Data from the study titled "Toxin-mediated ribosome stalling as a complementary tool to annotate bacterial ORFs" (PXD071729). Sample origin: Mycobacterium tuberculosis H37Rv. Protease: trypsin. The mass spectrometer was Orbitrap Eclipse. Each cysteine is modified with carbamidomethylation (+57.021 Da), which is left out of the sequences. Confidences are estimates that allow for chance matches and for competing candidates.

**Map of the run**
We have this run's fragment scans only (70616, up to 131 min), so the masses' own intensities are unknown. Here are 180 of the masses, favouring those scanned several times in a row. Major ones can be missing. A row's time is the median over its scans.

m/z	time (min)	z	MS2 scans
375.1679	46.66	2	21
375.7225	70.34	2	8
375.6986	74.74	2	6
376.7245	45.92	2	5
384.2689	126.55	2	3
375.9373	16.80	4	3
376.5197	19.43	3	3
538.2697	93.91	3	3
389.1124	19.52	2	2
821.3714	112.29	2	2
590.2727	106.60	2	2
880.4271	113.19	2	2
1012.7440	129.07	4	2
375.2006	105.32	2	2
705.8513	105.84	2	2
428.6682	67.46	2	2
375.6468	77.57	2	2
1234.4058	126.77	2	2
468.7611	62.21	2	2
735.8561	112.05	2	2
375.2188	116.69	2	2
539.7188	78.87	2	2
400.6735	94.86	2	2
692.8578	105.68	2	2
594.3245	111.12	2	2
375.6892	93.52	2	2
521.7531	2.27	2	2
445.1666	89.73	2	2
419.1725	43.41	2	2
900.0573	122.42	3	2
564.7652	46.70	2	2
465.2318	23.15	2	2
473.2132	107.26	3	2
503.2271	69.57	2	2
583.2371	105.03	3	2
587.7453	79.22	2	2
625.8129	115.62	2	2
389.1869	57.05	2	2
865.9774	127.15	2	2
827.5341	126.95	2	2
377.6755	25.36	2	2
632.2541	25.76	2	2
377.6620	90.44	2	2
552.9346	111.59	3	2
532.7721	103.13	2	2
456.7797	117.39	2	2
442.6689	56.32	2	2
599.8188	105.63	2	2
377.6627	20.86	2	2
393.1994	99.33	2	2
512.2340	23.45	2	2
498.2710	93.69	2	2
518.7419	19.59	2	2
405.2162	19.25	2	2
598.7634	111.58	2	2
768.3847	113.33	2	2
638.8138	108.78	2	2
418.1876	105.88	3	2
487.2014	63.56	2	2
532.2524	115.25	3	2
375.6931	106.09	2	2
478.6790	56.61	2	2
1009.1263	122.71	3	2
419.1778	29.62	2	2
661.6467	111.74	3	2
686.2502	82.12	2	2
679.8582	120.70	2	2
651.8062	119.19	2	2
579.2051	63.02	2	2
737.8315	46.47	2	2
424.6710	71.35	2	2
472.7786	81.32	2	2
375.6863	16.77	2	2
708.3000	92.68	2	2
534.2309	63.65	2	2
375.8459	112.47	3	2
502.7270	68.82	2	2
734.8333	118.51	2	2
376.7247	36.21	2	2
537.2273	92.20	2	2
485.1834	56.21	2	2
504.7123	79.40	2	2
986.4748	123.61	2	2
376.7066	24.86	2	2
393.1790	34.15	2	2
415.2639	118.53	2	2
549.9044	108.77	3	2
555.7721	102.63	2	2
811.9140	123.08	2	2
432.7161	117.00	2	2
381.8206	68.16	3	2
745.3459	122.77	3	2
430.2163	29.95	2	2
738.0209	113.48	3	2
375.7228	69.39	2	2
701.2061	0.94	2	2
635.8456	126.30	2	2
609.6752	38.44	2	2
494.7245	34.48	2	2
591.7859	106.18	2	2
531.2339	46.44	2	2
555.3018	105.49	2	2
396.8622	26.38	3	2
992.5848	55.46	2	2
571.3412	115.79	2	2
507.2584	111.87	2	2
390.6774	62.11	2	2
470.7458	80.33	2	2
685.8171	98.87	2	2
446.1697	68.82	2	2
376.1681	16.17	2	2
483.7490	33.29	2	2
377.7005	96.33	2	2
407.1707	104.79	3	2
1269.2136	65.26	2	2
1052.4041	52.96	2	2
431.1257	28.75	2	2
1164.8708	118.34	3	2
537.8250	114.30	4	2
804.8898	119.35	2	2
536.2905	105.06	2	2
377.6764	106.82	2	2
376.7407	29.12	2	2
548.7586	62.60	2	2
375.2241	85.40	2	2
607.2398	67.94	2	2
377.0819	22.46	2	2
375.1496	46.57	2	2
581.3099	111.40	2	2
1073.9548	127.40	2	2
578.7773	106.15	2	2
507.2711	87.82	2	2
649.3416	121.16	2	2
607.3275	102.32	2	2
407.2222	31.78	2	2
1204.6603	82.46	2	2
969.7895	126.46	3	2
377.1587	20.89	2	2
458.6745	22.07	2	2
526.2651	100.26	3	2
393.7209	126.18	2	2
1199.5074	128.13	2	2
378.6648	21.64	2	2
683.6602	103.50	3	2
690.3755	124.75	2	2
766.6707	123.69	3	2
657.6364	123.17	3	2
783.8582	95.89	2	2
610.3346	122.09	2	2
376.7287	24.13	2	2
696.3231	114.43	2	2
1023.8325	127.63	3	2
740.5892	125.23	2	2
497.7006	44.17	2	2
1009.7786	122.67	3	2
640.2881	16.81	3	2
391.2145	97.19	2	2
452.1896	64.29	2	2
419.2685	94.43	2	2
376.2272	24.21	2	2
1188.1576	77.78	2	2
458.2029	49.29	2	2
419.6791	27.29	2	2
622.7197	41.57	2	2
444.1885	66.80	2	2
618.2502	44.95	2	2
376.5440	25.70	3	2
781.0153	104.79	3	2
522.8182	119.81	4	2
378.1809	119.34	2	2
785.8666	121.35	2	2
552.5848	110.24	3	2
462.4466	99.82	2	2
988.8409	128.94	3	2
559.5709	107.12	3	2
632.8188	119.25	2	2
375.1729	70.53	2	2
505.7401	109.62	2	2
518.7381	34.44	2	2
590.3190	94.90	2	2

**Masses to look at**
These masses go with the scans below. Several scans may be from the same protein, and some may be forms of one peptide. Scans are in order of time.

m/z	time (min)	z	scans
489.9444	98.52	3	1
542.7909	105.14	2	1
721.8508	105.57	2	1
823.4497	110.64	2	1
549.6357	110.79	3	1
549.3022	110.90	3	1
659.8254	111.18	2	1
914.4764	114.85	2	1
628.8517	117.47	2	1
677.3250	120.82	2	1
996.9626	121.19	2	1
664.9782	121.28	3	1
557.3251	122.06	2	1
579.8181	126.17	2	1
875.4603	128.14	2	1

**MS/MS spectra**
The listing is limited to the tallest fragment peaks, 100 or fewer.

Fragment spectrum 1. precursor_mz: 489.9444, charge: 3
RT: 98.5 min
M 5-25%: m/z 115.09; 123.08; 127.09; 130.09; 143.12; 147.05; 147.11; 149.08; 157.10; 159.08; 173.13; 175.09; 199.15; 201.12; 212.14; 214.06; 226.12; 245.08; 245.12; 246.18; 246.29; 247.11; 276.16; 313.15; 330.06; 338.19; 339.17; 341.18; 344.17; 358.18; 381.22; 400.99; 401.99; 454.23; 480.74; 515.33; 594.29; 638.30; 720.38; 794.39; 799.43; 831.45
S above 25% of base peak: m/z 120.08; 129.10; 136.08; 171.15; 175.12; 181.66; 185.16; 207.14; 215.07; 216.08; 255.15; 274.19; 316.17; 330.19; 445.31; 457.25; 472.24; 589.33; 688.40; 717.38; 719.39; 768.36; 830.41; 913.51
Assignments: 129.10: y1-H2O, 130.09: y1-NH3, 147.11: y1, 171.15: a2, 199.15: b2, 246.18: y2, 457.25: y9^2, 589.33: y6, 688.40: y7, 799.43: y8-NH3, 913.51: y9
Peptide: VVPGTTPQVGQGTVK
Conf.: 0.90
Also possible: n/a
Source protein: Conserved protein (Rv3207c, O05859)

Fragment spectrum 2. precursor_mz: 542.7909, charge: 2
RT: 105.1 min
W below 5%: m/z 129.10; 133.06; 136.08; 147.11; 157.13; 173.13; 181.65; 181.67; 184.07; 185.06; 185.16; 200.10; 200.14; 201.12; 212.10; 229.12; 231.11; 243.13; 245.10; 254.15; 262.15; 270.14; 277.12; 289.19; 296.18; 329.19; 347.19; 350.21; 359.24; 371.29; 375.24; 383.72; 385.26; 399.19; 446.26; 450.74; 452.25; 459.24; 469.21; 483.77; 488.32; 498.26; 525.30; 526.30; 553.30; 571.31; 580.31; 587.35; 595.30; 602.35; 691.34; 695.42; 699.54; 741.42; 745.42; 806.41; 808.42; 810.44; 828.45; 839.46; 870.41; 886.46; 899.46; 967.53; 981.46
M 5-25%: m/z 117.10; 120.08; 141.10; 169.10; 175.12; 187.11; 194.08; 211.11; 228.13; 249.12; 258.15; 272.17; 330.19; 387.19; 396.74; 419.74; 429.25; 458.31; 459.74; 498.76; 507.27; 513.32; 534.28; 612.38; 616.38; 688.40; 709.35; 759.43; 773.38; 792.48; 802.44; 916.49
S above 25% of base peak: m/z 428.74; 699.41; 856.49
Assignments: 141.10: a2, 169.10: b2, 175.12: y1, 262.15: y2, 375.24: y3, 469.21: b5, 488.32: y4, 498.76: y9-NH3^2, 507.27: y9^2, 534.28: prec-NH3^2, 616.38: y5, 745.42: y6, 802.44: y7, 806.41: b8-NH3, 899.46: y8-NH3, 916.49: y8
Peptide: APNGEQILSR
Conf.: 0.99
Also possible: n/a
Source protein: Possible penicillin-binding protein (Rv1730c, P71988)
Probable co-eluting peptide: VQPATEVIAR [z=2] - 228.13: b2, 359.24: y3, 458.31: y4, 587.35: y5, 688.40: y6, 759.43: y7, 856.49: y8

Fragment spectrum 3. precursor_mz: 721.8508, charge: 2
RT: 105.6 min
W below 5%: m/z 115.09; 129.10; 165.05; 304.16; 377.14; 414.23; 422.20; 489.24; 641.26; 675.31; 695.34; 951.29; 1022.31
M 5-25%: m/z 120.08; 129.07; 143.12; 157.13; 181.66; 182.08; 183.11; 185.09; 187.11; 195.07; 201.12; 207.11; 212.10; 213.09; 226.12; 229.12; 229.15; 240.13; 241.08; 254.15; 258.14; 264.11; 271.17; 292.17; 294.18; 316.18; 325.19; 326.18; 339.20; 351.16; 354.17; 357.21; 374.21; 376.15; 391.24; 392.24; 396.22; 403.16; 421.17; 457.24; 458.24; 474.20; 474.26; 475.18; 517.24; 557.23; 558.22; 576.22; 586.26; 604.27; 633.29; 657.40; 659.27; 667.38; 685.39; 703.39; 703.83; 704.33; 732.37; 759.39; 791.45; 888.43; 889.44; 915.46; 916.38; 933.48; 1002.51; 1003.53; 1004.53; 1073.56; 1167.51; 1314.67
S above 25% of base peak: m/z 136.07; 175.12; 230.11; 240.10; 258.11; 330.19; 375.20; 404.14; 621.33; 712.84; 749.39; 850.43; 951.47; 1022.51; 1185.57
Assignments: 120.08: imm F, 136.07: imm Y, 175.12: y1, 230.11: a2, 240.10: b2-H2O, 241.08: b2-NH3, 258.11: b2, 304.16: y2, 375.20: y3, 403.16: b3-H2O, 404.14: b3-NH3, 421.17: b3, 457.24: y4-NH3, 474.20: b4-H2O, 474.26: y4, 475.18: b4-NH3, 576.22: b5-NH3, 621.33: y5, 712.84: prec-H2O^2, 732.37: y6-NH3, 749.39: y6, 850.43: y7, 933.48: y8-H2O, 951.47: y8, 1004.53: y9-H2O, 1022.51: y9, 1185.57: y10
Peptide: QEYATTQFVAER
Conf.: 0.99
Also possible: n/a
Source protein: Possible N-acyl-L-amino acid amidohydrolase AmiA1 (N-acyl-L-amino acid aminohydrolase) (amiA1, L7N663)

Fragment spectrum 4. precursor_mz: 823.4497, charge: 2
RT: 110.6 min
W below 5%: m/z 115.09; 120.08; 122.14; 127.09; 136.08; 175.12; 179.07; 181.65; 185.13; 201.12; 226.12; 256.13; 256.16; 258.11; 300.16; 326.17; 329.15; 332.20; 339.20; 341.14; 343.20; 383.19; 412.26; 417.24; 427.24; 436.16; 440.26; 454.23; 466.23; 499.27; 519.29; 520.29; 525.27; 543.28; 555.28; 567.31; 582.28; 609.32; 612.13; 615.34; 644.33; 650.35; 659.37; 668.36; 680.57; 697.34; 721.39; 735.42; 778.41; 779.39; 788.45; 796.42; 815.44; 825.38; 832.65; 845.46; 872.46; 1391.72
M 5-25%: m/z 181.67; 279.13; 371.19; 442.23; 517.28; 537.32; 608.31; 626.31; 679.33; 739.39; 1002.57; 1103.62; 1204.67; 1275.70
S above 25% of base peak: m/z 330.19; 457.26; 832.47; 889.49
Assignments: 115.09: a2, 175.12: y1, 185.13: internal AL, 256.16: b3, 300.16: internal ALD, 371.19: b4, 440.26: y4, 442.23: b5, 520.29: y5-NH3, 525.27: b6-H2O, 537.32: y5, 543.28: b6, 626.31: b7-H2O, 644.33: b7, 735.42: y7, 739.39: b8-H2O, 796.42: b9-H2O, 815.44: y8-NH3, 832.47: y8, 872.46: y9-NH3, 889.49: y9, 1002.57: y10, 1103.62: y11, 1204.67: y12, 1275.70: y13
Peptide: AALDATTIGPPTPPPAR
Conf.: 0.99
Also possible: n/a
Source protein: Probable conserved lipoprotein LppY (lppY, O53246)

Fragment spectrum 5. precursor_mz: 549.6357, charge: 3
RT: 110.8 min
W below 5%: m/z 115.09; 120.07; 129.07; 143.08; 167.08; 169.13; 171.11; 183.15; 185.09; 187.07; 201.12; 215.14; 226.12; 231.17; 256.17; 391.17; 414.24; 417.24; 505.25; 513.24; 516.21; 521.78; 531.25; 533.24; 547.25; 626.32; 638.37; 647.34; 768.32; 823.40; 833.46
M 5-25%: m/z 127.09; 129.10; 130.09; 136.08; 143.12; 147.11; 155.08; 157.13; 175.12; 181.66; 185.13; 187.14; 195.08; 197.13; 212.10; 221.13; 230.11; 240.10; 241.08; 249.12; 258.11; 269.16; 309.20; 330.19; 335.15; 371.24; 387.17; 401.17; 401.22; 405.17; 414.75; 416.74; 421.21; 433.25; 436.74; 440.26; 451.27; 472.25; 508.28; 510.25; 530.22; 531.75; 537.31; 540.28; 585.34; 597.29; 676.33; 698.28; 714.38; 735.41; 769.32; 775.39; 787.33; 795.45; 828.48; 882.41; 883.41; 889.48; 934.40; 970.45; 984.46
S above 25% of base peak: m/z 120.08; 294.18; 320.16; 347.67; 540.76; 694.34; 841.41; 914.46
Assignments: 115.09: a2, 143.08: b2, 175.12: y1, 256.17: b3, 269.16: y5^2, 416.74: y8^2, 440.26: y4, 537.31: y5, 735.41: y7, 889.48: y9
Peptide: AALDATTIGPPTPPPAR picked at isotope +1
Conf.: 0.90
Also possible: n/a
Source protein: Probable conserved lipoprotein LppY (lppY, O53246)

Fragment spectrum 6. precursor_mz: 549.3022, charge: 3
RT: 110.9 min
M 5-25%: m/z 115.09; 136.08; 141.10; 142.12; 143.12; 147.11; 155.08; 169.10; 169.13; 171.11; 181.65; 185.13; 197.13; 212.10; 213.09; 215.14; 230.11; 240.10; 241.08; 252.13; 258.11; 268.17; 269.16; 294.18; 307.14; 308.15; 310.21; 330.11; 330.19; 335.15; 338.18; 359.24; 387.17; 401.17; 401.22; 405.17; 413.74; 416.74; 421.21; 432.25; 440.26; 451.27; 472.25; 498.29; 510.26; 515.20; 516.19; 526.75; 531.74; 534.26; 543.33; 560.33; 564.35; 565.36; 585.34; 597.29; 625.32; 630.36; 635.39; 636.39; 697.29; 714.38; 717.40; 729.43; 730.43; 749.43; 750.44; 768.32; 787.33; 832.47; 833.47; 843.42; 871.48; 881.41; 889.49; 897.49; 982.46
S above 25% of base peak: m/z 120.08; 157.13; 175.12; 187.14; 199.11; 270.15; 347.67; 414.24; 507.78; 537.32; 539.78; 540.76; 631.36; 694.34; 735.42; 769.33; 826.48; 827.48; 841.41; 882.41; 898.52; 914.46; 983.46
Same neutral mass as scan 4, at another charge and at about the same time. The peaks in common include that scan's y1, y4, y5, y7, y8 and y9.
Assignments: 115.09: a2, 175.12: y1, 269.16: y5^2, 416.74: y8^2, 440.26: y4, 537.32: y5, 717.40: y7-H2O, 735.42: y7, 832.47: y8, 871.48: y9-H2O, 889.49: y9
Peptide: AALDATTIGPPTPPPAR
Conf.: 0.90
Also possible: n/a
Source protein: Probable conserved lipoprotein LppY (lppY, O53246)
Probable co-eluting peptide: TPAPVAAEIAR [z=2] - 199.11: b2, 270.15: b3, 359.24: y3, 630.36: y6, 826.48: y8

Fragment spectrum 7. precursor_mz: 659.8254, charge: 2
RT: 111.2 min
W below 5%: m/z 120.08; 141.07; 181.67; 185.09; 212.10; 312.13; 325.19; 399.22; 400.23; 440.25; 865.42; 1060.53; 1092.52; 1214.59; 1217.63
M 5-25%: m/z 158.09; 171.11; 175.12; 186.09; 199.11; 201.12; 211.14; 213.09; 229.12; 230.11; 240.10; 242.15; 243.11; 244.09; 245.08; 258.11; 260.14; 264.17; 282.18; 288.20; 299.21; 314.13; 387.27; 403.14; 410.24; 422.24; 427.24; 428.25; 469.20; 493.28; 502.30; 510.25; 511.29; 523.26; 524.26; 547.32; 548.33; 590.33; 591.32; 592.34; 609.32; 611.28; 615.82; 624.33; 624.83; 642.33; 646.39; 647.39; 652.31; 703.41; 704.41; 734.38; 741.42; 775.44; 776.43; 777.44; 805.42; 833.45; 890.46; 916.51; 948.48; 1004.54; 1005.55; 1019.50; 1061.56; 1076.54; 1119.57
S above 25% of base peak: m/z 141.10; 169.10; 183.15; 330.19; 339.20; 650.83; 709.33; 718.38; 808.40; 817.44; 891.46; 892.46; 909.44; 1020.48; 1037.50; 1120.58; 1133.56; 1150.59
Assignments: 158.09: a2, 175.12: y1, 186.09: b2, 243.11: b3, 288.20: y2, 387.27: y3, 403.14: b4, 502.30: y4, 718.38: y6, 817.44: y7, 916.51: y8, 1076.54: y9, 1133.56: y10
Peptide: NAGCVVTDDVIR
Conf.: 0.90
Also possible: n/a
Source protein: Beta-carbonic anhydrase 1 (mtcA1, P9WPJ7)
Probable co-eluting peptide: TPDIDEVGITTR [z=2] - 199.11: b2, 314.13: b3, 547.32: y5, 646.39: y6, 775.44: y7, 890.46: y8

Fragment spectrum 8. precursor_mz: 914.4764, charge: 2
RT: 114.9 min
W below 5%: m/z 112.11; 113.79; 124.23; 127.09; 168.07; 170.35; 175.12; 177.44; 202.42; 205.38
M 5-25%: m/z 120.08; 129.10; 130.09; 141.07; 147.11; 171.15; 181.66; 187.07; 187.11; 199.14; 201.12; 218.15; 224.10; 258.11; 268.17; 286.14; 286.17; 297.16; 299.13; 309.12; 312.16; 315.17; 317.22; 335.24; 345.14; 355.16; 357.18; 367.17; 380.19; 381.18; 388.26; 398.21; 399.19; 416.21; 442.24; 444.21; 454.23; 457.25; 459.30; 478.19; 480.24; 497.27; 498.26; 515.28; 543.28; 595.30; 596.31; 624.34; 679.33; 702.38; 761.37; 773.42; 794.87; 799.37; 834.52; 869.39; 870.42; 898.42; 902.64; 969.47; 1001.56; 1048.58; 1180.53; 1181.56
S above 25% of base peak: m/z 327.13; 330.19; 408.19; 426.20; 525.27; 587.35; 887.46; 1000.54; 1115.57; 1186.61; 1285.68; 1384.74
Assignments: 129.10: y1-H2O, 130.09: y1-NH3, 147.11: y1, 171.15: internal VV-CO, 187.07: b2, 187.11: internal SV, 199.14: internal VV, 201.12: y2-NH3, 218.15: y2, 258.11: b3, 268.17: internal SVV-H2O, 286.14: internal VAD, 286.17: internal SVV, 315.17: internal GASV, 317.22: y3, 327.13: b4-H2O, 345.14: b4, 388.26: y4, 416.21: a5, 426.20: b5-H2O, 444.21: b5, 459.30: y5, 515.28: a6, 525.27: b6-H2O, 543.28: b6, 587.35: y7, 624.34: b7-H2O, 702.38: y8, 773.42: y9, 887.46: y10, 1000.54: y11, 1115.57: y12, 1186.61: y13, 1285.68: y14, 1384.74: y15
Peptide: EGASVVVADINADGAAAVAK
Conf.: 0.99
Also possible: n/a
Source protein: Uncharacterized oxidoreductase Rv0769 (Rv0769, P9WGQ9)

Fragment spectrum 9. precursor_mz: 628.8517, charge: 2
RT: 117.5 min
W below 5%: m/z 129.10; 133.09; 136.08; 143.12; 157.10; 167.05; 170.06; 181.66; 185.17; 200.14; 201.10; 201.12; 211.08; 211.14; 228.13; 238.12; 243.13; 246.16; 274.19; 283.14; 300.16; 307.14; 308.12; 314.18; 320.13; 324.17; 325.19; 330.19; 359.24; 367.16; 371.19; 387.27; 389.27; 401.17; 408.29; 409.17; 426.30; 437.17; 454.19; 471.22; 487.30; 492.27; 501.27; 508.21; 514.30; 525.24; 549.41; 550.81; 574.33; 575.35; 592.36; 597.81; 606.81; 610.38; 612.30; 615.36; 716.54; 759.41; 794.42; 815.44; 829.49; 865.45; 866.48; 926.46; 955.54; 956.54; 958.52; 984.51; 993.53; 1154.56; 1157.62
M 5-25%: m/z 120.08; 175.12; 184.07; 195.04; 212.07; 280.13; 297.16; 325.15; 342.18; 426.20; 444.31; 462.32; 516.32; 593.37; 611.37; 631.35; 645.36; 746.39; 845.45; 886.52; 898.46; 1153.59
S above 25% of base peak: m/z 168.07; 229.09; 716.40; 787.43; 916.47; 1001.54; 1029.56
Assignments: 129.10: a2, 157.10: b2, 175.12: y1, 246.16: y2, 359.24: y3, 371.19: b4, 487.30: y4, 492.27: y9-H2O^2, 501.27: y9^2, 550.81: y10^2, 615.36: y5, 716.40: y6, 829.49: y7, 886.52: y8, 898.46: b9, 984.51: y9-NH3, 993.53: b10-H2O, 1001.54: y9, 1157.62: y11
Peptide: VGVN[+0.9840]GLTQQLAR
Conf.: 0.99
Also possible: n/a
Source protein: Uncharacterized oxidoreductase Rv0769 (Rv0769, P9WGQ9)

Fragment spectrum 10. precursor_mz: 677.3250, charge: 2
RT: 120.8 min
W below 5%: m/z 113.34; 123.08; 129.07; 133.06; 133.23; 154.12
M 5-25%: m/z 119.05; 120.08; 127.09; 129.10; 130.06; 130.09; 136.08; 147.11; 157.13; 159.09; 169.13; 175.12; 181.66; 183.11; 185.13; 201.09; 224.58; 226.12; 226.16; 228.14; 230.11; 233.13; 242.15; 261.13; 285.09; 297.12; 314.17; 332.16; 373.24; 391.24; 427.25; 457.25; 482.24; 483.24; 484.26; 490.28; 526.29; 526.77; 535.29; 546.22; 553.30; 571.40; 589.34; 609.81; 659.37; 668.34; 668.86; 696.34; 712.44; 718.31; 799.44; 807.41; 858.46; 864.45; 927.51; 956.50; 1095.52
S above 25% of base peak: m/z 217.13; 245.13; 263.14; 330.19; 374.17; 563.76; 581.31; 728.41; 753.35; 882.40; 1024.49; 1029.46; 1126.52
Assignments: 120.08: imm F, 129.07: b2, 136.08: imm Y, 175.12: y1, 228.14: b3, 374.17: internal PFE, 482.24: y4, 546.22: internal PFEGD, 563.76: y10^2, 581.31: y5, 696.34: y6, 753.35: y7, 882.40: y8, 1029.46: y9, 1126.52: y10
Peptide: GAVPFEGDVGSYR
Conf.: 0.99
Also possible: n/a
Source protein: Conserved protein (Rv3207c, O05859)

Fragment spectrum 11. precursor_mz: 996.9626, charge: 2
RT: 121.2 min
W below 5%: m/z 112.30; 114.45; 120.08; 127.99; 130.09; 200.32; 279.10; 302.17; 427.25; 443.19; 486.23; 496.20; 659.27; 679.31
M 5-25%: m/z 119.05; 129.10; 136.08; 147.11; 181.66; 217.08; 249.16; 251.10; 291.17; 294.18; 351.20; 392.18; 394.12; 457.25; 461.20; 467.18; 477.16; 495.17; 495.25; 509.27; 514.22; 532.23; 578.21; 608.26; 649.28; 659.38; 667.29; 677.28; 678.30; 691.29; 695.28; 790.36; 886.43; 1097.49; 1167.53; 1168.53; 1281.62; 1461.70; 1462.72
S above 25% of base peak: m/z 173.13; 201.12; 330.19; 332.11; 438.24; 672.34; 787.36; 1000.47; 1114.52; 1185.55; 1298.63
Assignments: 120.08: imm F, 129.10: y1-H2O, 130.09: y1-NH3, 136.08: imm Y, 147.11: y1, 173.13: a2, 201.12: b2, 217.08: internal TD, 251.10: internal DY-CO, 279.10: internal DY, 294.18: y2, 302.17: b3, 332.11: internal TDD, 351.20: y3, 392.18: internal DYL, 394.12: internal DDY, 438.24: y4, 443.19: internal NNVD, 495.17: internal TDDY, 509.27: y5, 514.22: b5-H2O, 532.23: b5, 672.34: y6, 677.28: b6-H2O, 695.28: b6, 787.36: y7, 790.36: b7-H2O, 886.43: y8, 1000.47: y9, 1097.49: y10-NH3, 1114.52: y10, 1167.53: y11-H2O, 1168.53: y11-NH3, 1185.55: y11, 1281.62: y12-NH3, 1298.63: y12, 1461.70: y13
Peptide: TVTDDYLANNVDYASGFK
Conf.: 0.99
Also possible: n/a
Source protein: Beta-carbonic anhydrase 1 (mtcA1, P9WPJ7)

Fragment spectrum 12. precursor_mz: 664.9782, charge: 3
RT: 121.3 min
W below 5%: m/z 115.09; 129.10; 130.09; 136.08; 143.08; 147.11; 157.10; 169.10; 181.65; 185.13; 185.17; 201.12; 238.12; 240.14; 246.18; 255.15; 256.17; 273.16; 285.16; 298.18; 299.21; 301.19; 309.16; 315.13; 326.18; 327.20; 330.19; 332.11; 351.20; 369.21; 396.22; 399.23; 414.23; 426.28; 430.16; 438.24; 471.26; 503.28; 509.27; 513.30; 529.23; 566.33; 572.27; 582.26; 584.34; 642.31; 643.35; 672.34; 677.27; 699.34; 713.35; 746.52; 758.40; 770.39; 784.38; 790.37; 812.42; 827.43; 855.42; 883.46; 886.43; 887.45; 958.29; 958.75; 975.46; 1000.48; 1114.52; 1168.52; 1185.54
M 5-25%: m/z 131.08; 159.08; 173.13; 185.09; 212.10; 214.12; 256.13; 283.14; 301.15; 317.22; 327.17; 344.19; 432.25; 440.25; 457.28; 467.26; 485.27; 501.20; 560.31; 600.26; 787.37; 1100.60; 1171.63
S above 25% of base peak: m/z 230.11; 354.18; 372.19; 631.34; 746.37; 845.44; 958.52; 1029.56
Same neutral mass as scan 11, in a different charge state and at about the same time. Shared peaks include scan 11's y3, y4, y5, y6, y7, y8, y9 and y10.
Assignments: 129.10: y1-H2O, 130.09: y1-NH3, 136.08: imm Y, 147.11: y1, 173.13: a2, 201.12: b2, 351.20: y3, 438.24: y4, 509.27: y5, 672.34: y6, 787.37: y7, 790.37: b7-H2O, 886.43: y8, 1000.48: y9, 1114.52: y10
Peptide: TVTDDYLANNVDYASGFK
Conf.: 0.90
Also possible: n/a
Source protein: Beta-carbonic anhydrase 1 (mtcA1, P9WPJ7)
Probable co-eluting peptide: SAAAALVDAGADAVK [z=2] - 159.08: b2, 230.11: b3, 246.18: y2, 301.15: b4, 317.22: y3, 372.19: b5, 432.25: y4, 485.27: b6, 503.28: y5, 560.31: y6, 584.34: b7, 631.34: y7, 746.37: y8, 827.43: b10, 845.44: y9, 958.52: y10, 1029.56: y11, 1100.60: y12, 1171.63: y13

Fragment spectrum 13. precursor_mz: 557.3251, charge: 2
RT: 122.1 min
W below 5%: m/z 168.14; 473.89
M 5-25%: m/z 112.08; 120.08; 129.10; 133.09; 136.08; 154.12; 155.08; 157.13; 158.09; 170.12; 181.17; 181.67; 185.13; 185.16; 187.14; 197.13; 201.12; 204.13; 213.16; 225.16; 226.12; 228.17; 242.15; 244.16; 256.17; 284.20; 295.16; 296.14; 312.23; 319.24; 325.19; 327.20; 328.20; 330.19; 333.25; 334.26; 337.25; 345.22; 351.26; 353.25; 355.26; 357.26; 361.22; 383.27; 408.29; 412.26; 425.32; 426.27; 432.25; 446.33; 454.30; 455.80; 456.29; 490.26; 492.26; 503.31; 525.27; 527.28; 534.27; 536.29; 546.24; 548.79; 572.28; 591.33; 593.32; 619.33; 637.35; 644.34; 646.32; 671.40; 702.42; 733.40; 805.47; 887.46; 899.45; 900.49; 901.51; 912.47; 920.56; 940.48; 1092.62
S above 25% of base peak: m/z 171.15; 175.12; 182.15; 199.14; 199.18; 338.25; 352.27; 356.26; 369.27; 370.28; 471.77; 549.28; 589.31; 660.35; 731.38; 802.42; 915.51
Assignments: 136.08: imm Y, 158.09: y1-NH3, 171.15: a2, 175.12: y1, 199.14: b2, 256.17: internal LAA, 284.20: internal VLA, 295.16: y5^2, 312.23: b3, 327.20: internal LAAA, 383.27: b4, 454.30: b5, 492.26: y4, 572.28: y5-NH3, 589.31: y5, 660.35: y6, 731.38: y7, 802.42: y8, 915.51: y9
Peptide: VVLAAAPPGYR
Conf.: 0.99
Also possible: n/a
Source protein: Transcriptional regulatory protein EmbR (embR, P9WGJ9)

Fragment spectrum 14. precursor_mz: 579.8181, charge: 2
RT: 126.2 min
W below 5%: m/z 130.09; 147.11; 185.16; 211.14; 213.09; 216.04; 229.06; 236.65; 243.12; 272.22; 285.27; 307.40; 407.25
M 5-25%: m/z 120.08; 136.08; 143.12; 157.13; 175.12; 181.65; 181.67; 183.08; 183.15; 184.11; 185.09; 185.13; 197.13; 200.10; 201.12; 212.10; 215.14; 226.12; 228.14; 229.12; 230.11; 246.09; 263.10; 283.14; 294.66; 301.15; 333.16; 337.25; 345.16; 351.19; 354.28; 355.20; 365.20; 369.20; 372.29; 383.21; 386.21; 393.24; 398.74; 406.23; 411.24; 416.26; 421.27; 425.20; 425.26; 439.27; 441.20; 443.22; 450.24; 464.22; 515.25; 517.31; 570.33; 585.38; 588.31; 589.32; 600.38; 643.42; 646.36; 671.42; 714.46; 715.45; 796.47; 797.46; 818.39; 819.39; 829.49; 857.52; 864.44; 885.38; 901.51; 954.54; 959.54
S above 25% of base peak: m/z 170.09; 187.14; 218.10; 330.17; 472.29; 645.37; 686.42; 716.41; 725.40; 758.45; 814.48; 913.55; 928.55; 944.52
Assignments: 175.12: y1, 218.10: a2, 229.06: b2-NH3, 246.09: b2, 345.16: b3, 398.74: y7-H2O^2, 472.29: y4, 585.38: y5, 686.42: y6, 796.47: y7-H2O, 797.46: y7-NH3, 814.48: y7, 913.55: y8
Peptide: NMVQTIPLSR
Conf.: 0.99
Also possible: n/a
Source protein: Uncharacterized oxidoreductase Rv0769 (Rv0769, P9WGQ9)
Probable co-eluting peptide: QTAVSAAALGLR [z=2] - 230.11: b2, 301.15: b3, 600.38: y6, 671.42: y7, 758.45: y8, 857.52: y9, 928.55: y10

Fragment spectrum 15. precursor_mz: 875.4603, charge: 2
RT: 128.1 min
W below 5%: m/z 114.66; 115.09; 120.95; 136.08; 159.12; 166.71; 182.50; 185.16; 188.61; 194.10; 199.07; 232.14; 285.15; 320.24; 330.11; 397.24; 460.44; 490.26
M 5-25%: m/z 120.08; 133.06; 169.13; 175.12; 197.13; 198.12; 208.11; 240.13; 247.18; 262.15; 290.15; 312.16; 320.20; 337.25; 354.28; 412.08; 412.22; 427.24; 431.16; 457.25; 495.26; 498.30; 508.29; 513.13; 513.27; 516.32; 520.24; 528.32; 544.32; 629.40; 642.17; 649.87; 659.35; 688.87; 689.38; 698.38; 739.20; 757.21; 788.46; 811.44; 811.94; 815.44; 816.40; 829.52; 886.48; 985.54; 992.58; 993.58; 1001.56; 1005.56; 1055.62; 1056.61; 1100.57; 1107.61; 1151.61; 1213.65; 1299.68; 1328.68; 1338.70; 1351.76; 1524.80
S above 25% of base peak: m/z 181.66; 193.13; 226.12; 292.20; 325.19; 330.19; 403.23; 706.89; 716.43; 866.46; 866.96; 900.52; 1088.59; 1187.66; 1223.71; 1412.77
Assignments: 175.12: y1, 198.12: a2, 208.11: b2-H2O, 226.12: b2, 232.14: y2, 520.24: b5-NH3, 544.32: y5, 659.35: y6, 811.44: y16^2, 811.94: y16^2 13C, 815.44: y8, 866.46: prec-H2O^2, 866.96: prec-NH3^2, 886.48: y9, 985.54: y10, 1100.57: y11, 1213.65: y12, 1328.68: y13, 1524.80: y15
Peptide: QPPVDIDVAGVDQALGR
Conf.: 0.98
Also possible: n/a
Source protein: Probable conserved lipoprotein LppY (lppY, O53246)

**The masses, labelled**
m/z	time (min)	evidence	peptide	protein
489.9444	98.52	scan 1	VVPGTTPQVGQGTVK	Conserved protein (O05859)
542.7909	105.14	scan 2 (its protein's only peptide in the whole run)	APNGEQILSR	Possible penicillin-binding protein (P71988) (rests on one peptide)
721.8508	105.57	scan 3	QEYATTQFVAER	amiA1
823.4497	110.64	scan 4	AALDATTIGPPTPPPAR	lppY
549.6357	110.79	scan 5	AALDATTIGPPTPPPAR picked at isotope +1	lppY
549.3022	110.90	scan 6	AALDATTIGPPTPPPAR	lppY
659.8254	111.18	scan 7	NAGCVVTDDVIR	mtcA1
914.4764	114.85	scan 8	EGASVVVADINADGAAAVAK	Rv0769
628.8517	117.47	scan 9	VGVN[+0.9840]GLTQQLAR	Rv0769
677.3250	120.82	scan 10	GAVPFEGDVGSYR	Conserved protein (O05859)
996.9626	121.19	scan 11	TVTDDYLANNVDYASGFK	mtcA1
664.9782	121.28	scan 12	TVTDDYLANNVDYASGFK	mtcA1
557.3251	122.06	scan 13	VVLAAAPPGYR	embR
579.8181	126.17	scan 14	NMVQTIPLSR	Rv0769
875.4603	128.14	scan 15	QPPVDIDVAGVDQALGR	lppY

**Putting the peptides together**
- Scans 1 and 10: 2 peptides of Conserved protein (Rv3207c, O05859). These scans cover residues 89-103 and 206-218 of its 285 residues.
- Scans 4, 5, 6 and 15: 2 peptides of Probable conserved lipoprotein LppY (lppY, O53246). These scans cover residues 170-203 of its 321 residues.
- Scans 7, 11 and 12: 2 peptides of Beta-carbonic anhydrase 1 (mtcA1, P9WPJ7). These scans cover residues 2-19 and 58-69 of its 163 residues.
- Scans 8, 9 and 14: 3 peptides of Uncharacterized oxidoreductase Rv0769 (Rv0769, P9WGQ9). These scans cover residues 27-46, 158-169 and 202-211 of its 248 residues.